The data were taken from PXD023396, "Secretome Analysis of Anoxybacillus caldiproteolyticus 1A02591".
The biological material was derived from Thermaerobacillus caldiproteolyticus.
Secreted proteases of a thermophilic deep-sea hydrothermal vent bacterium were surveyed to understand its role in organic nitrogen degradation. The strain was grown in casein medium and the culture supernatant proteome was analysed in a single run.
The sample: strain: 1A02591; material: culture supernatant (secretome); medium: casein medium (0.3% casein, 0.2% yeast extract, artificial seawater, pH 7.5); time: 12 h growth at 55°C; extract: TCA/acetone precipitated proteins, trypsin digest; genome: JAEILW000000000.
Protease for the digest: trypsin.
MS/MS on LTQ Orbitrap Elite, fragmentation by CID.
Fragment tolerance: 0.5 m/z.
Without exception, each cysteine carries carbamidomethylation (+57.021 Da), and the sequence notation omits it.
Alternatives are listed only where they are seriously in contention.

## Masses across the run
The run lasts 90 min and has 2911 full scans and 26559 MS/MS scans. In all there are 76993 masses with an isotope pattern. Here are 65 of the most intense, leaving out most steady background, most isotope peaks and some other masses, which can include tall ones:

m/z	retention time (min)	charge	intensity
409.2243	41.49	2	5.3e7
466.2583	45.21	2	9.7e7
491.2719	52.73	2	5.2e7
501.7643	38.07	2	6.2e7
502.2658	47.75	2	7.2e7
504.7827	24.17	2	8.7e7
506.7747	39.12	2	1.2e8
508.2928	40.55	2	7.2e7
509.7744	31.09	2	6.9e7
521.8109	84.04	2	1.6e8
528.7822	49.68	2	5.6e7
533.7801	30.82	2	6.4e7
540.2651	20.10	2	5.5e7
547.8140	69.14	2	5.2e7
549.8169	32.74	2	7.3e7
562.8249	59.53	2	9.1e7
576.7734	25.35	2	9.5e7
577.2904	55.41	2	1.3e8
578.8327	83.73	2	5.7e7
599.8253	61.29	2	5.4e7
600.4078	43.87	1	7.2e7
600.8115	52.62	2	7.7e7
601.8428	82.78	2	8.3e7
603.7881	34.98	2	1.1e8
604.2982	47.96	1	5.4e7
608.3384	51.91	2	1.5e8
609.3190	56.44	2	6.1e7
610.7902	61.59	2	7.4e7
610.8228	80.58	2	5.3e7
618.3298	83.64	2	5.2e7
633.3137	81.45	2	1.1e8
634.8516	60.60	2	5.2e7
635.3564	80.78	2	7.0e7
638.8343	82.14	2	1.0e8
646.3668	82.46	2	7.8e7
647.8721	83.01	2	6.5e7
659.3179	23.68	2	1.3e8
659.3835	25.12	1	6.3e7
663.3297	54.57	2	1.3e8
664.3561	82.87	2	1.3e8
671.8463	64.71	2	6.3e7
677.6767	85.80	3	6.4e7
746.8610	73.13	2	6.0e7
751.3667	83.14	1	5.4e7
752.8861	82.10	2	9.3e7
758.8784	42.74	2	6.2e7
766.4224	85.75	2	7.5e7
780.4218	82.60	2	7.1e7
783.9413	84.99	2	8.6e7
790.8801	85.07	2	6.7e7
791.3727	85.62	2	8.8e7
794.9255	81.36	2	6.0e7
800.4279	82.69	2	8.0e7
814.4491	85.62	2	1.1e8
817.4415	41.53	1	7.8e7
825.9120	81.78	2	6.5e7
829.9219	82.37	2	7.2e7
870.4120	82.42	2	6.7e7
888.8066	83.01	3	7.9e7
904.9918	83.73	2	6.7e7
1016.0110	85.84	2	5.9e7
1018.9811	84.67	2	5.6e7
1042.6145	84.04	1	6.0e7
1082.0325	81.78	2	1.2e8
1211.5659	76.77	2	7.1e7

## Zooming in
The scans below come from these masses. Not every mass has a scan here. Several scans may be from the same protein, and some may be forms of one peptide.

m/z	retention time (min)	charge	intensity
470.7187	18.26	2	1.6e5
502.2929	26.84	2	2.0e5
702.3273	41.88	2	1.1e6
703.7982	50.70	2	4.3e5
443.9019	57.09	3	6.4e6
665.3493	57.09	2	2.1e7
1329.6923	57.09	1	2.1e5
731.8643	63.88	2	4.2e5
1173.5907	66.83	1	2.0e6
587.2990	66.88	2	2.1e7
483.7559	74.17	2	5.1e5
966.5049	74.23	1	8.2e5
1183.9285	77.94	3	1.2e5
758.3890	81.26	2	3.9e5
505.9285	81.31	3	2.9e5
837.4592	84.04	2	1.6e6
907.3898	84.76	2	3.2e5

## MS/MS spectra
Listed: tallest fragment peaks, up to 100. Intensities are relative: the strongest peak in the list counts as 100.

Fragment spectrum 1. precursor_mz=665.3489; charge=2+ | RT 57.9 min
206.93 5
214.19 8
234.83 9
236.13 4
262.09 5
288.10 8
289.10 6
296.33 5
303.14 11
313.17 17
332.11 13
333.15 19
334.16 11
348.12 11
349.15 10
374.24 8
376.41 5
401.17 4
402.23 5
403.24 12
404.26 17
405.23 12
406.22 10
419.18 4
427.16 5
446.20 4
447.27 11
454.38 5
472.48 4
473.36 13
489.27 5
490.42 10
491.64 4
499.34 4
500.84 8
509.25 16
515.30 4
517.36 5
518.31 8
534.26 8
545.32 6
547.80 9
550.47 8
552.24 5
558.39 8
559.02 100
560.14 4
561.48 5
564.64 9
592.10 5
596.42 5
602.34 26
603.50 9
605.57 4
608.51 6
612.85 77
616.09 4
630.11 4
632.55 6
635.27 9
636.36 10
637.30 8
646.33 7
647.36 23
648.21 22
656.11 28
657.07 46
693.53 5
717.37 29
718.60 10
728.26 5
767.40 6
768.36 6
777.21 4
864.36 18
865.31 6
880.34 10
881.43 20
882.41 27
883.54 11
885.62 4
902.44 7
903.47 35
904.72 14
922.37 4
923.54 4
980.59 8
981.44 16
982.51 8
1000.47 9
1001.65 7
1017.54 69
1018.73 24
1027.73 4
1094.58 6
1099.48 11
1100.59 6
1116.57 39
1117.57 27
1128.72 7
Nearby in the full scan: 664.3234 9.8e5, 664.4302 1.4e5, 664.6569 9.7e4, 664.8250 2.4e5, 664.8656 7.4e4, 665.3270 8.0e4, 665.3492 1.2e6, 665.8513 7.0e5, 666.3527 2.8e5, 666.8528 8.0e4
Proposed peptide: NVVNWDEVAKR
Confidence: near certain
Close rivals: n/a
Source protein: Superoxide dismutase (HNR31_000242, A0A7W0BXE2, Thermaerobacillus caldiproteolyticus)
What each peak is: 214.19 -> b2; 303.14 -> y2; 313.17 -> b3; 374.24 -> y3; 427.16 -> b4; 473.36 -> y4; 509.25 -> y8(2+); 559.02 -> y9(2+); 602.34 -> y5; 603.50 -> y5 iso1; 717.37 -> y6; 728.26 -> b6; 903.47 -> y7; 1000.47 -> y8-17; 1001.65 -> y8-17 iso1; 1017.54 -> y8; 1018.73 -> y8 iso1; 1116.57 -> y9; 1117.57 -> y9 iso1

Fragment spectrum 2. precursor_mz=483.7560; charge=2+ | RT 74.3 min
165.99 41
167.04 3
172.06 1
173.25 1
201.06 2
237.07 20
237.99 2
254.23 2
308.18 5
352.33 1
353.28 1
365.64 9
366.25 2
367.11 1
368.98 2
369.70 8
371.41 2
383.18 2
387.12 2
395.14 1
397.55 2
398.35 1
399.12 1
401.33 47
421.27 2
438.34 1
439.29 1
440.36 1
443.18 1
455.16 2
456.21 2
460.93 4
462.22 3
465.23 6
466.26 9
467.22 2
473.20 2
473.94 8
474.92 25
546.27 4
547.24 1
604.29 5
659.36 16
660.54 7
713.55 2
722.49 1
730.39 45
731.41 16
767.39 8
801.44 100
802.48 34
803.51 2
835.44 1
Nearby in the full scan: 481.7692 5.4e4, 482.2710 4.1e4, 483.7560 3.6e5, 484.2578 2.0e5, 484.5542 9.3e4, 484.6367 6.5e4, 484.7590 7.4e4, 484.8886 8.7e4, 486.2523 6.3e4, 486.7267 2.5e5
Proposed peptide: RPEYIAAF
Confidence: near certain
Close rivals: n/a
Source protein: Superoxide dismutase (HNR31_000242, A0A7W0BXE2, Thermaerobacillus caldiproteolyticus)
What each peak is: 165.99 -> y1; 237.07 -> y2 or b2-17; 254.23 -> b2; 308.18 -> y3; 365.64 -> b6(2+); 366.25 -> b3-17; 401.33 -> b7(2+); 421.27 -> y4; 474.92 -> prec-18(2+); 546.27 -> b4; 547.24 -> b4 iso1; 659.36 -> b5; 660.54 -> b5 iso1; 730.39 -> b6; 731.41 -> b6 iso1; 801.44 -> b7; 802.48 -> b7 iso1

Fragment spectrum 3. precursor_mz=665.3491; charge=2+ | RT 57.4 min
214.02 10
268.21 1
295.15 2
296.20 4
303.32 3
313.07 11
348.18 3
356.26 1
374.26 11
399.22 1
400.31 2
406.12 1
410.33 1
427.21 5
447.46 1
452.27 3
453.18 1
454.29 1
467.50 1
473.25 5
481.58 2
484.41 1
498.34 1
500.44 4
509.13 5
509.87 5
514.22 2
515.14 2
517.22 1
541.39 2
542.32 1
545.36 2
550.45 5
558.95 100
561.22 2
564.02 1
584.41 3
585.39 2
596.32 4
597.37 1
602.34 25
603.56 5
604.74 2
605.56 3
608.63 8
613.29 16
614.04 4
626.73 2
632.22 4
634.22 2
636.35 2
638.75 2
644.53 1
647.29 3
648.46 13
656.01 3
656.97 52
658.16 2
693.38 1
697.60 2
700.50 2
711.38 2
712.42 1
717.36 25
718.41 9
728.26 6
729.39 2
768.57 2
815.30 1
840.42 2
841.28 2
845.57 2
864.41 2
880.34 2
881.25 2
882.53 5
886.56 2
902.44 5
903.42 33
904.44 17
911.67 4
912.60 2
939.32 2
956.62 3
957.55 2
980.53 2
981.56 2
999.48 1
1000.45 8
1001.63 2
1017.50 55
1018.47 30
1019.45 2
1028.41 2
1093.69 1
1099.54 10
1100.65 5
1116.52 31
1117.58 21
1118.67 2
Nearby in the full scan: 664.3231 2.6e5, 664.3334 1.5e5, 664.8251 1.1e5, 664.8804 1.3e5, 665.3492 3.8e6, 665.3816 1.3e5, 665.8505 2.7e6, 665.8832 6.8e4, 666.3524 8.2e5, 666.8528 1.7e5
The same precursor as scan 1. Recurring here: that scan's y3, y4, y5, y6, y7, y8, y9 and y9(2+).
Proposed peptide: NVVNWDEVAKR
Confidence: near certain
Close rivals: n/a
Source protein: Superoxide dismutase (HNR31_000242, A0A7W0BXE2, Thermaerobacillus caldiproteolyticus)
What each peak is: 214.02 -> b2; 295.15 -> b3-18; 296.20 -> b3-17; 303.32 -> y2; 313.07 -> b3; 374.26 -> y3; 427.21 -> b4; 452.27 -> y7(2+); 473.25 -> y4; 558.95 -> y9(2+); 584.41 -> y5-18; 596.32 -> b5-17; 597.37 -> b5-17 iso1; 602.34 -> y5; 608.63 -> y10(2+); 613.29 -> b5; 711.38 -> b6-17; 717.36 -> y6; 718.41 -> y6 iso1; 728.26 -> b6; 729.39 -> b6 iso1; 903.42 -> y7; 904.44 -> y7 iso1; 1000.45 -> y8-17; 1001.63 -> y8-17 iso1; 1017.50 -> y8; 1018.47 -> y8 iso1; 1099.54 -> y9-17; 1100.65 -> y9-17 iso1; 1116.52 -> y9; 1117.58 -> y9 iso1

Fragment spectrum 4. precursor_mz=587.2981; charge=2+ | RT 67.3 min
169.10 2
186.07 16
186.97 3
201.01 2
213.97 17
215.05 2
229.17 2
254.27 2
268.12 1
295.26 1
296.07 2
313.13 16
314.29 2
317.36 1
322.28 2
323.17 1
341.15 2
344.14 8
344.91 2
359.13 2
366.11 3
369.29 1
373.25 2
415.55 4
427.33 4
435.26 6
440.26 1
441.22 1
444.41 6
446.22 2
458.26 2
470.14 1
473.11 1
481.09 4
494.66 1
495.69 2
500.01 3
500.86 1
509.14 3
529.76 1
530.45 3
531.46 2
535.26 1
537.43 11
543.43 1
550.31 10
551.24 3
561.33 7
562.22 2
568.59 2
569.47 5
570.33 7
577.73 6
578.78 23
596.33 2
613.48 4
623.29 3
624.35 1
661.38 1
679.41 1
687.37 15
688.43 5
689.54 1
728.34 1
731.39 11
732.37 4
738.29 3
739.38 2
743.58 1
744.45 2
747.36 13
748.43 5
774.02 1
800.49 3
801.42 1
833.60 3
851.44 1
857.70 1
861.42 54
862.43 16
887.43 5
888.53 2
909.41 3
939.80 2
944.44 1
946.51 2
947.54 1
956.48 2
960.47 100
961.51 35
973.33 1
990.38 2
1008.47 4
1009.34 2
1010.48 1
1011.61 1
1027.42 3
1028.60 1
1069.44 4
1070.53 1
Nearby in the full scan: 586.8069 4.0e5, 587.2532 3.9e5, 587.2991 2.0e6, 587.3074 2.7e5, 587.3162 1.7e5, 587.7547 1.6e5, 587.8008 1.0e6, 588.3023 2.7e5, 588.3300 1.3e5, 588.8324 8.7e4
Compared with scan 1, this peptide measures about 156.10 Da lighter. Shared peaks include scan 1's b2, b3 and b4. Shifted by that mass: that scan's y5 to 446.22 (y4 here), y6 to 561.33 (y5 here), y7 to 747.36 (y6 here), y8 to 861.42 (y7 here), y9 to 960.47 (y8 here).
Proposed peptide: NVVNWDEVAK
Confidence: near certain
Close rivals: n/a
Source protein: Superoxide dismutase (HNR31_000242, A0A7W0BXE2, Thermaerobacillus caldiproteolyticus)
What each peak is: 186.07 -> a2; 213.97 -> b2; 313.13 -> b3; 427.33 -> b4; 446.22 -> y4; 530.45 -> y9(2+); 561.33 -> y5; 562.22 -> y5 iso1; 747.36 -> y6; 748.43 -> y6 iso1; 861.42 -> y7; 862.43 -> y7 iso1; 956.48 -> b8; 960.47 -> y8; 961.51 -> y8 iso1; 1027.42 -> b9; 1028.60 -> b9 iso1

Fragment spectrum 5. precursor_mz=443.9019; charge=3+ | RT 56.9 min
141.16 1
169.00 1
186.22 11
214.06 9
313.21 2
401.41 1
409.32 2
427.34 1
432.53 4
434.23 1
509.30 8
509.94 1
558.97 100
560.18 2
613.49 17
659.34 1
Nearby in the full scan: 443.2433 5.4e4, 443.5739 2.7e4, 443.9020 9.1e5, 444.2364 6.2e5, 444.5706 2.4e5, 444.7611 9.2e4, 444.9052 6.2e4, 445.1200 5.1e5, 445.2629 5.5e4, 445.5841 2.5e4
Same neutral mass as scan 3, at another charge. Recurring here: scan 3's b2, b5 and y9(2+).
Proposed peptide: NVVNWDEVAKR
Confidence: very likely
Close rivals: n/a
Source protein: Superoxide dismutase (HNR31_000242, A0A7W0BXE2, Thermaerobacillus caldiproteolyticus)
What each peak is: 186.22 -> a2; 214.06 -> b2; 509.30 -> y8(2+); 558.97 -> y9(2+); 613.49 -> b5

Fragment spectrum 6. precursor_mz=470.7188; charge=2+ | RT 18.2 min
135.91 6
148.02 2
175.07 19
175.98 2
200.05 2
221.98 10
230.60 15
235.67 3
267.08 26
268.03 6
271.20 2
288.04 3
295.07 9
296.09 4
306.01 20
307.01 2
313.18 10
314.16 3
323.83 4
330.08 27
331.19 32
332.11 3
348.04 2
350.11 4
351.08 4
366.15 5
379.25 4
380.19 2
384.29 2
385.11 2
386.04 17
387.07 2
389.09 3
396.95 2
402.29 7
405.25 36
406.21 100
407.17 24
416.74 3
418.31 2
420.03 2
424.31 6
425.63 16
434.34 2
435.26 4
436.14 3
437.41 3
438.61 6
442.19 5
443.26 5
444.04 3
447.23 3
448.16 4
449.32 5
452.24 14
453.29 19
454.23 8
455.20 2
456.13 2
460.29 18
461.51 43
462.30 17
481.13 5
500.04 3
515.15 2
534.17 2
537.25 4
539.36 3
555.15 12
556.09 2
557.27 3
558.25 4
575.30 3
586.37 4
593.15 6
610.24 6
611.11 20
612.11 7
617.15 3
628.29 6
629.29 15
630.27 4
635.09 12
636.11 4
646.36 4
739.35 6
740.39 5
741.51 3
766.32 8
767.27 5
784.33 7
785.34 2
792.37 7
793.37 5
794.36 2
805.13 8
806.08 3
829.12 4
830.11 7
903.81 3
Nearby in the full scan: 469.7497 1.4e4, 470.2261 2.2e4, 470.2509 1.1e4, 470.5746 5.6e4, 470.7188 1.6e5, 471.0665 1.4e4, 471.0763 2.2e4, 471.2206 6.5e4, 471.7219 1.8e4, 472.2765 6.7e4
Proposed peptide: MYADERR
Confidence: near certain
Close rivals: n/a
Source protein: DNA topoisomerase 4 subunit A (parC, A0A7V9Z8B1, Thermaerobacillus caldiproteolyticus)
What each peak is: 175.07 -> y1; 267.08 -> a2; 295.07 -> b2; 313.18 -> y2-18; 331.19 -> y2; 348.04 -> b3-18; 366.15 -> b3; 405.25 -> y6(2+); 460.29 -> y3; 461.51 -> prec-18(2+); 481.13 -> b4; 557.27 -> y4-18; 575.30 -> y4; 610.24 -> b5; 628.29 -> y5-18; 629.29 -> y5-17; 630.27 -> y5-17 iso1; 646.36 -> y5; 766.32 -> b6

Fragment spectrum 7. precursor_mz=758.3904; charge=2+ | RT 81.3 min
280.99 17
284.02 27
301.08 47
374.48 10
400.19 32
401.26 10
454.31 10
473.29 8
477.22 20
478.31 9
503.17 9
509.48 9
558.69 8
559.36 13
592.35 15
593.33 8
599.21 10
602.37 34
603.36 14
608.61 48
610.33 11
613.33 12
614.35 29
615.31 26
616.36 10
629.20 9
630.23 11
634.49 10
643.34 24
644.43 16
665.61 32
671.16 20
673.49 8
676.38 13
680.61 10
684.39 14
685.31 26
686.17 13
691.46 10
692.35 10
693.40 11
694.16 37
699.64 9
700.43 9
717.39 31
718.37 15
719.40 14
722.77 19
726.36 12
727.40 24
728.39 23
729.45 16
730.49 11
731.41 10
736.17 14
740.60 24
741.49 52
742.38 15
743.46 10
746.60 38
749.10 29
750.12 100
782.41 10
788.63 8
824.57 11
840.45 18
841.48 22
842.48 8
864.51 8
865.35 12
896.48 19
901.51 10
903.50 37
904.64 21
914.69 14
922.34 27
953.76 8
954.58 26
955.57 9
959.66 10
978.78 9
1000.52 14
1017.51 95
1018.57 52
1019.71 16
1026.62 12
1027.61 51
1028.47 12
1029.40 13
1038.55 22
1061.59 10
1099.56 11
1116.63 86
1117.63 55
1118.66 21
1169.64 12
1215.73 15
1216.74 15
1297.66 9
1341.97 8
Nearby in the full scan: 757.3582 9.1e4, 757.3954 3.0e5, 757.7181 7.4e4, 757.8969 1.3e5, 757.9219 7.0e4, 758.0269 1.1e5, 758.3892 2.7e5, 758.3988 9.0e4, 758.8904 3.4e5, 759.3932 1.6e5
Compared with scan 3, this peptide measures about 186.08 Da heavier. Shared peaks include scan 3's y4, y5, y6, y7, y8, y9 and y10(2+). Moved by the same mass: scan 3's b2 to 400.19 (b3 here), b4 to 613.33 (b5 here).
Proposed peptide: WNVVNWDEVAKR
Confidence: near certain
Close rivals: n/a
Source protein: Superoxide dismutase (HNR31_000242, A0A7W0BXE2, Thermaerobacillus caldiproteolyticus)
What each peak is: 284.02 -> b2-17; 301.08 -> b2; 400.19 -> b3; 401.26 -> b3 iso1; 473.29 -> y4; 509.48 -> y8(2+); 602.37 -> y5; 603.36 -> y5 iso1; 608.61 -> y10(2+); 613.33 -> b5; 665.61 -> y11(2+); 717.39 -> y6; 718.37 -> y6 iso1; 782.41 -> b6-17; 903.50 -> y7; 904.64 -> y7 iso1; 1000.52 -> y8-17; 1017.51 -> y8; 1018.57 -> y8 iso1; 1099.56 -> y9-17; 1116.63 -> y9; 1117.63 -> y9 iso1; 1215.73 -> y10

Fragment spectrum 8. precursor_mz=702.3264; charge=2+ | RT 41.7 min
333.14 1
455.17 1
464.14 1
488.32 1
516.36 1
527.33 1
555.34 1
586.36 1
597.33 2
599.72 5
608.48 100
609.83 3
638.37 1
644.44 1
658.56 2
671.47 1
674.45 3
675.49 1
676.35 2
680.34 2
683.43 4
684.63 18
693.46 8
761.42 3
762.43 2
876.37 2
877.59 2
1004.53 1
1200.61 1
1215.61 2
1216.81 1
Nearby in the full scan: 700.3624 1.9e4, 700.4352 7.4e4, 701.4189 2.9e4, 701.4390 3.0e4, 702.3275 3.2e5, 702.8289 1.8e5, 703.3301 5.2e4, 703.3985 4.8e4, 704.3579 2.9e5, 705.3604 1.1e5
Proposed peptide: STPNQDSPLMEGK
Confidence: near certain
Close rivals: n/a
Source protein: Superoxide dismutase (HNR31_000242, A0A7W0BXE2, Thermaerobacillus caldiproteolyticus)
What each peak is: 608.48 -> y11(2+); 674.45 -> y6; 675.49 -> y6 iso1; 693.46 -> prec-18(2+); 761.42 -> y7; 762.43 -> y7 iso1; 876.37 -> y8; 1215.61 -> y11; 1216.81 -> y11 iso1

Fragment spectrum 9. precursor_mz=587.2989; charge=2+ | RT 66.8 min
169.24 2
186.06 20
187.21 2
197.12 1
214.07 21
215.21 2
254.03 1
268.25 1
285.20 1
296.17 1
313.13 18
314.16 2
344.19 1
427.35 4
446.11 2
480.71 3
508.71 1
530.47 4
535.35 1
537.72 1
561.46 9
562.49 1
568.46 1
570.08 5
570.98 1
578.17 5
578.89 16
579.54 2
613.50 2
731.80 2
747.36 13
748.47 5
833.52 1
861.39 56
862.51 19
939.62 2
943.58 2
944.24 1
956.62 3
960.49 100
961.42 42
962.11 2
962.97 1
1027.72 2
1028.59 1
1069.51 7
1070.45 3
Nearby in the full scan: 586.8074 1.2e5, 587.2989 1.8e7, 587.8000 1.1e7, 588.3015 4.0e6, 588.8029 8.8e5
The same precursor as scan 4. Recurring here: scan 4's b4, b8, y4, y5, y6, y7, y8 and y9(2+).
Proposed peptide: NVVNWDEVAK
Confidence: near certain
Close rivals: n/a
Source protein: Superoxide dismutase (HNR31_000242, A0A7W0BXE2, Thermaerobacillus caldiproteolyticus)
What each peak is: 186.06 -> a2; 214.07 -> b2; 313.13 -> b3; 427.35 -> b4; 446.11 -> y4; 480.71 -> y8(2+); 530.47 -> y9(2+); 561.46 -> y5; 562.49 -> y5 iso1; 578.17 -> prec-18(2+); 747.36 -> y6; 748.47 -> y6 iso1; 861.39 -> y7; 862.51 -> y7 iso1; 956.62 -> b8; 960.49 -> y8; 961.42 -> y8 iso1

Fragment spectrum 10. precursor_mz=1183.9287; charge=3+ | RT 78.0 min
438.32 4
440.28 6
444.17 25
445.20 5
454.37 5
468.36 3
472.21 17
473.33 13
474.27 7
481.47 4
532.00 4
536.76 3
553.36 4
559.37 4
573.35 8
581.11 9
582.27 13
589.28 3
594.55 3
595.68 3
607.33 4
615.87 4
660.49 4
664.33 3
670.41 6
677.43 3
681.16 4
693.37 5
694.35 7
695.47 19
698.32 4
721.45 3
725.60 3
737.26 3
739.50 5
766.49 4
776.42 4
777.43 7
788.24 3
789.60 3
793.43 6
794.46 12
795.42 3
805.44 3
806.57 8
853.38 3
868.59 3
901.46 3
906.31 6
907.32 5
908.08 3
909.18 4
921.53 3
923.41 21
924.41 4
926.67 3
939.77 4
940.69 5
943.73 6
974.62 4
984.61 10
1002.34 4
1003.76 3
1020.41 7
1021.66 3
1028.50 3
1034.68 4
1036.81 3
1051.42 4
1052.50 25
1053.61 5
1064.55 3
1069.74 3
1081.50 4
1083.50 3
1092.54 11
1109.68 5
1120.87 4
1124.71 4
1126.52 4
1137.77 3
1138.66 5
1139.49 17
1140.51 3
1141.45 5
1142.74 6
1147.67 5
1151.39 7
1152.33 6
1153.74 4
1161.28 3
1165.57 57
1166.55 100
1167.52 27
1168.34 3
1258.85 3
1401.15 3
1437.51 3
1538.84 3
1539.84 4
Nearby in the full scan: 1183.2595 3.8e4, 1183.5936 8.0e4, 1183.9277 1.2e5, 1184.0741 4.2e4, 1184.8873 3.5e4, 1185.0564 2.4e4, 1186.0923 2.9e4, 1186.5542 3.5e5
Proposed peptide: not identified

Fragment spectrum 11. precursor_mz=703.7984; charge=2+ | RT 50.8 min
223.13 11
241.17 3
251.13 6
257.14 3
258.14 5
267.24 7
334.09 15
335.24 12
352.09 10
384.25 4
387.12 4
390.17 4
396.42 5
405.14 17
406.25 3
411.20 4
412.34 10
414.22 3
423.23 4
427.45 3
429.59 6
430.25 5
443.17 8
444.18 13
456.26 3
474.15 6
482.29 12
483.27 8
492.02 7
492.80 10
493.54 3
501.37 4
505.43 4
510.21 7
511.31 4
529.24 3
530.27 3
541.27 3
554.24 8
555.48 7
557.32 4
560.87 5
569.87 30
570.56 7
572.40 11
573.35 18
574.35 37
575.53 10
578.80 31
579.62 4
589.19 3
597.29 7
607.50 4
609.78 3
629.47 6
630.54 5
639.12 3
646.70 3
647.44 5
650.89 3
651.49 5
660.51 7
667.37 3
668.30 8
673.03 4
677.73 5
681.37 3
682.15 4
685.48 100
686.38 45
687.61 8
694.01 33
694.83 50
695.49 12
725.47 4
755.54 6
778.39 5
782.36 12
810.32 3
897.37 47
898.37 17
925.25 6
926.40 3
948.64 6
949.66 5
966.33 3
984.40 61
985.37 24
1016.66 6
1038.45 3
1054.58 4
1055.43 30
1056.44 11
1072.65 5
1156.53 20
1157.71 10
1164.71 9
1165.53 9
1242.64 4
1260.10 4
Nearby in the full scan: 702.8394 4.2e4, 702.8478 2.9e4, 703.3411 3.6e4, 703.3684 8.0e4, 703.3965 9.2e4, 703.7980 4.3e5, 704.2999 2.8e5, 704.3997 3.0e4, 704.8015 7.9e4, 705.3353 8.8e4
Proposed peptide: SYTASN(deam)GQDFGMK
Confidence: near certain
Close rivals: n/a
Source protein: DNA topoisomerase 4 subunit A (parC, A0A7V9Z8B1, Thermaerobacillus caldiproteolyticus)
What each peak is: 223.13 -> a2; 251.13 -> b2; 334.09 -> b3-18; 352.09 -> b3; 405.14 -> b4-18; 406.25 -> b4-18 iso1; 423.23 -> b4; 482.29 -> y4; 492.80 -> y9(2+); 510.21 -> b5; 569.87 -> y11-18(2+); 578.80 -> y11(2+); 597.29 -> y5; 694.83 -> prec-18(2+); 782.36 -> y7; 810.32 -> b8; 897.37 -> y8; 898.37 -> y8 iso1; 966.33 -> y9-18; 984.40 -> y9; 985.37 -> y9 iso1; 1038.45 -> y10-17; 1055.43 -> y10; 1056.44 -> y10 iso1; 1156.53 -> y11; 1157.71 -> y11 iso1

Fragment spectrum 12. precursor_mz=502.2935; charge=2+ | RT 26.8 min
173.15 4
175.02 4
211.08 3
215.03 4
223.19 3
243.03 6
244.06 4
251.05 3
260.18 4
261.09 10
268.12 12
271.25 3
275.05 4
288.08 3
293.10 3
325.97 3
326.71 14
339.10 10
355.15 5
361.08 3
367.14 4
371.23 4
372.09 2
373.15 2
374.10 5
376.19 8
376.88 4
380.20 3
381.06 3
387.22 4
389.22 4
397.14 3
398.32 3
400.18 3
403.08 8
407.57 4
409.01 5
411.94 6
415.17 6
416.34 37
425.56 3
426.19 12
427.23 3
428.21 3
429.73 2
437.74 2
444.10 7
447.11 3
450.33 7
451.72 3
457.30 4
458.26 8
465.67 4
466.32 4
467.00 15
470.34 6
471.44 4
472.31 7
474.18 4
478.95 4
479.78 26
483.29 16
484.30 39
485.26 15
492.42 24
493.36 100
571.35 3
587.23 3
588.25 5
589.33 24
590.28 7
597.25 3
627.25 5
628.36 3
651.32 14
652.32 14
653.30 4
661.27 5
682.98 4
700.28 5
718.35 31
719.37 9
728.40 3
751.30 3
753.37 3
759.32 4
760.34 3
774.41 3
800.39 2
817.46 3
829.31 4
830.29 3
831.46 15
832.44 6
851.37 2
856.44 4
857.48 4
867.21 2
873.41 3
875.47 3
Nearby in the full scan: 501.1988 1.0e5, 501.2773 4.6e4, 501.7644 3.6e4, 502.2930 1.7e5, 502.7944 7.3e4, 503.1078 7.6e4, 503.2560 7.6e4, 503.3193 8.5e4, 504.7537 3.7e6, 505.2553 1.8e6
Proposed peptide: ATIESLKGGK
Confidence: very likely
Close rivals: n/a
Source protein: DNA topoisomerase 4 subunit A (parC, A0A7V9Z8B1, Thermaerobacillus caldiproteolyticus)
What each peak is: 173.15 -> b2; 261.09 -> y3; 268.12 -> b3-18; 387.22 -> a4; 389.22 -> y4; 397.14 -> b4-18; 415.17 -> b4; 416.34 -> y8(2+); 467.00 -> y9(2+); 484.30 -> b5-18; 485.26 -> b5-18 iso1; 493.36 -> prec-18(2+); 571.35 -> y6-18; 589.33 -> y6; 590.28 -> y6 iso1; 597.25 -> b6-18; 718.35 -> y7; 719.37 -> y7 iso1; 800.39 -> b8; 831.46 -> y8; 832.44 -> y8 iso1

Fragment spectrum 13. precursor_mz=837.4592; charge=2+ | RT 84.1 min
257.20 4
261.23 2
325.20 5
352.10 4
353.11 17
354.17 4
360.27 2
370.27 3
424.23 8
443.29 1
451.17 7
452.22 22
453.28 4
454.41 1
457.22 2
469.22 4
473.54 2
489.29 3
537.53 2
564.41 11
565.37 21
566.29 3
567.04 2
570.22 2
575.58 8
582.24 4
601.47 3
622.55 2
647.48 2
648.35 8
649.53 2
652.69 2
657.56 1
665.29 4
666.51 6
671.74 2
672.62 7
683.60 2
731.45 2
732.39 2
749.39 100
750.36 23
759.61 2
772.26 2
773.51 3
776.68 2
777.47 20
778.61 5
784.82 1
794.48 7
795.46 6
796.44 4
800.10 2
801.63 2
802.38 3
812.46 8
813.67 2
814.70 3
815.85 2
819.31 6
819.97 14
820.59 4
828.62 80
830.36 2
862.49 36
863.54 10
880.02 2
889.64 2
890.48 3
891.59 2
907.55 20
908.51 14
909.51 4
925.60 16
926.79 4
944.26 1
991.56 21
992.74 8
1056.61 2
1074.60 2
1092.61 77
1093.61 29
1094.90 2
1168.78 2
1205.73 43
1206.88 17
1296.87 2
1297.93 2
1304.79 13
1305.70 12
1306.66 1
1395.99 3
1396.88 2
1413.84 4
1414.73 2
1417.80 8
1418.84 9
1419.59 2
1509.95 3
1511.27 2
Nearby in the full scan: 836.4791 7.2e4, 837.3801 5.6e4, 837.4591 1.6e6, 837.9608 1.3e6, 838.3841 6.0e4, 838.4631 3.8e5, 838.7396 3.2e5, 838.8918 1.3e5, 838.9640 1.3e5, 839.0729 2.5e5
Proposed peptide: QQIVITEIPYEVNK
Confidence: near certain
Close rivals: n/a
Source protein: DNA topoisomerase 4 subunit A (parC, A0A7V9Z8B1, Thermaerobacillus caldiproteolyticus)
What each peak is: 257.20 -> b2; 261.23 -> y2; 353.11 -> b3-17; 354.17 -> b3-17 iso1; 360.27 -> y3; 370.27 -> b3; 452.22 -> b4-17; 453.28 -> b4-17 iso1; 469.22 -> b4; 489.29 -> y4; 564.41 -> b5-18; 565.37 -> b5-17; 566.29 -> b5-17 iso1; 666.51 -> b6-17; 732.39 -> y6-17; 749.39 -> y6; 750.36 -> y6 iso1; 773.51 -> y13(2+); 794.48 -> b7-18; 812.46 -> b7; 828.62 -> prec-18(2+); 862.49 -> y7; 863.54 -> y7 iso1; 907.55 -> b8-18; 925.60 -> b8; 926.79 -> b8 iso1; 991.56 -> y8; 992.74 -> y8 iso1; 1092.61 -> y9; 1093.61 -> y9 iso1; 1205.73 -> y10; 1206.88 -> y10 iso1; 1304.79 -> y11; 1305.70 -> y11 iso1; 1413.84 -> b12; 1414.73 -> b12 iso1; 1417.80 -> y12; 1418.84 -> y12 iso1; 1509.95 -> b13-18

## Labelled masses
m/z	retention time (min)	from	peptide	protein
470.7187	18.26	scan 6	MYADERR	parC
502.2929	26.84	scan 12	ATIESLKGGK	parC
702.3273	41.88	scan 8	STPNQDSPLMEGK	Superoxide dismutase (A0A7W0BXE2)
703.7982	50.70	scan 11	SYTASN(deam)GQDFGMK	parC
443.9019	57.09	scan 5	NVVNWDEVAKR	Superoxide dismutase (A0A7W0BXE2)
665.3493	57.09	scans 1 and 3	NVVNWDEVAKR	Superoxide dismutase (A0A7W0BXE2)
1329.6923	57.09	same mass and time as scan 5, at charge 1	NVVNWDEVAKR	Superoxide dismutase (A0A7W0BXE2)
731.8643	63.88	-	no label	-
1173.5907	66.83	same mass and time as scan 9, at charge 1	NVVNWDEVAK	Superoxide dismutase (A0A7W0BXE2)
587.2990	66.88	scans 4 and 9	NVVNWDEVAK	Superoxide dismutase (A0A7W0BXE2)
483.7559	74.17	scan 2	RPEYIAAF	Superoxide dismutase (A0A7W0BXE2)
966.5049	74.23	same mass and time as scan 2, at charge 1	RPEYIAAF	Superoxide dismutase (A0A7W0BXE2)
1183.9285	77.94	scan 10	no label	-
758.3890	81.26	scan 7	WNVVNWDEVAKR	Superoxide dismutase (A0A7W0BXE2)
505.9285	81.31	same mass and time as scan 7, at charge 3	WNVVNWDEVAKR	Superoxide dismutase (A0A7W0BXE2)
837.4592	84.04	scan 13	QQIVITEIPYEVNK	parC
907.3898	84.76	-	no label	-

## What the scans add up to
- Scans 1, 2, 3, 4, 5, 7, 8 and 9: 5 peptides of Superoxide dismutase (HNR31_000242, A0A7W0BXE2, Thermaerobacillus caldiproteolyticus). These scans cover residues 145-157 and 178-197 of its 202 residues.
- Scans 6, 11, 12 and 13: 4 peptides of DNA topoisomerase 4 subunit A (parC, A0A7V9Z8B1, Thermaerobacillus caldiproteolyticus). These scans cover residues 243-266, 474-480 and 520-532 of its 814 residues.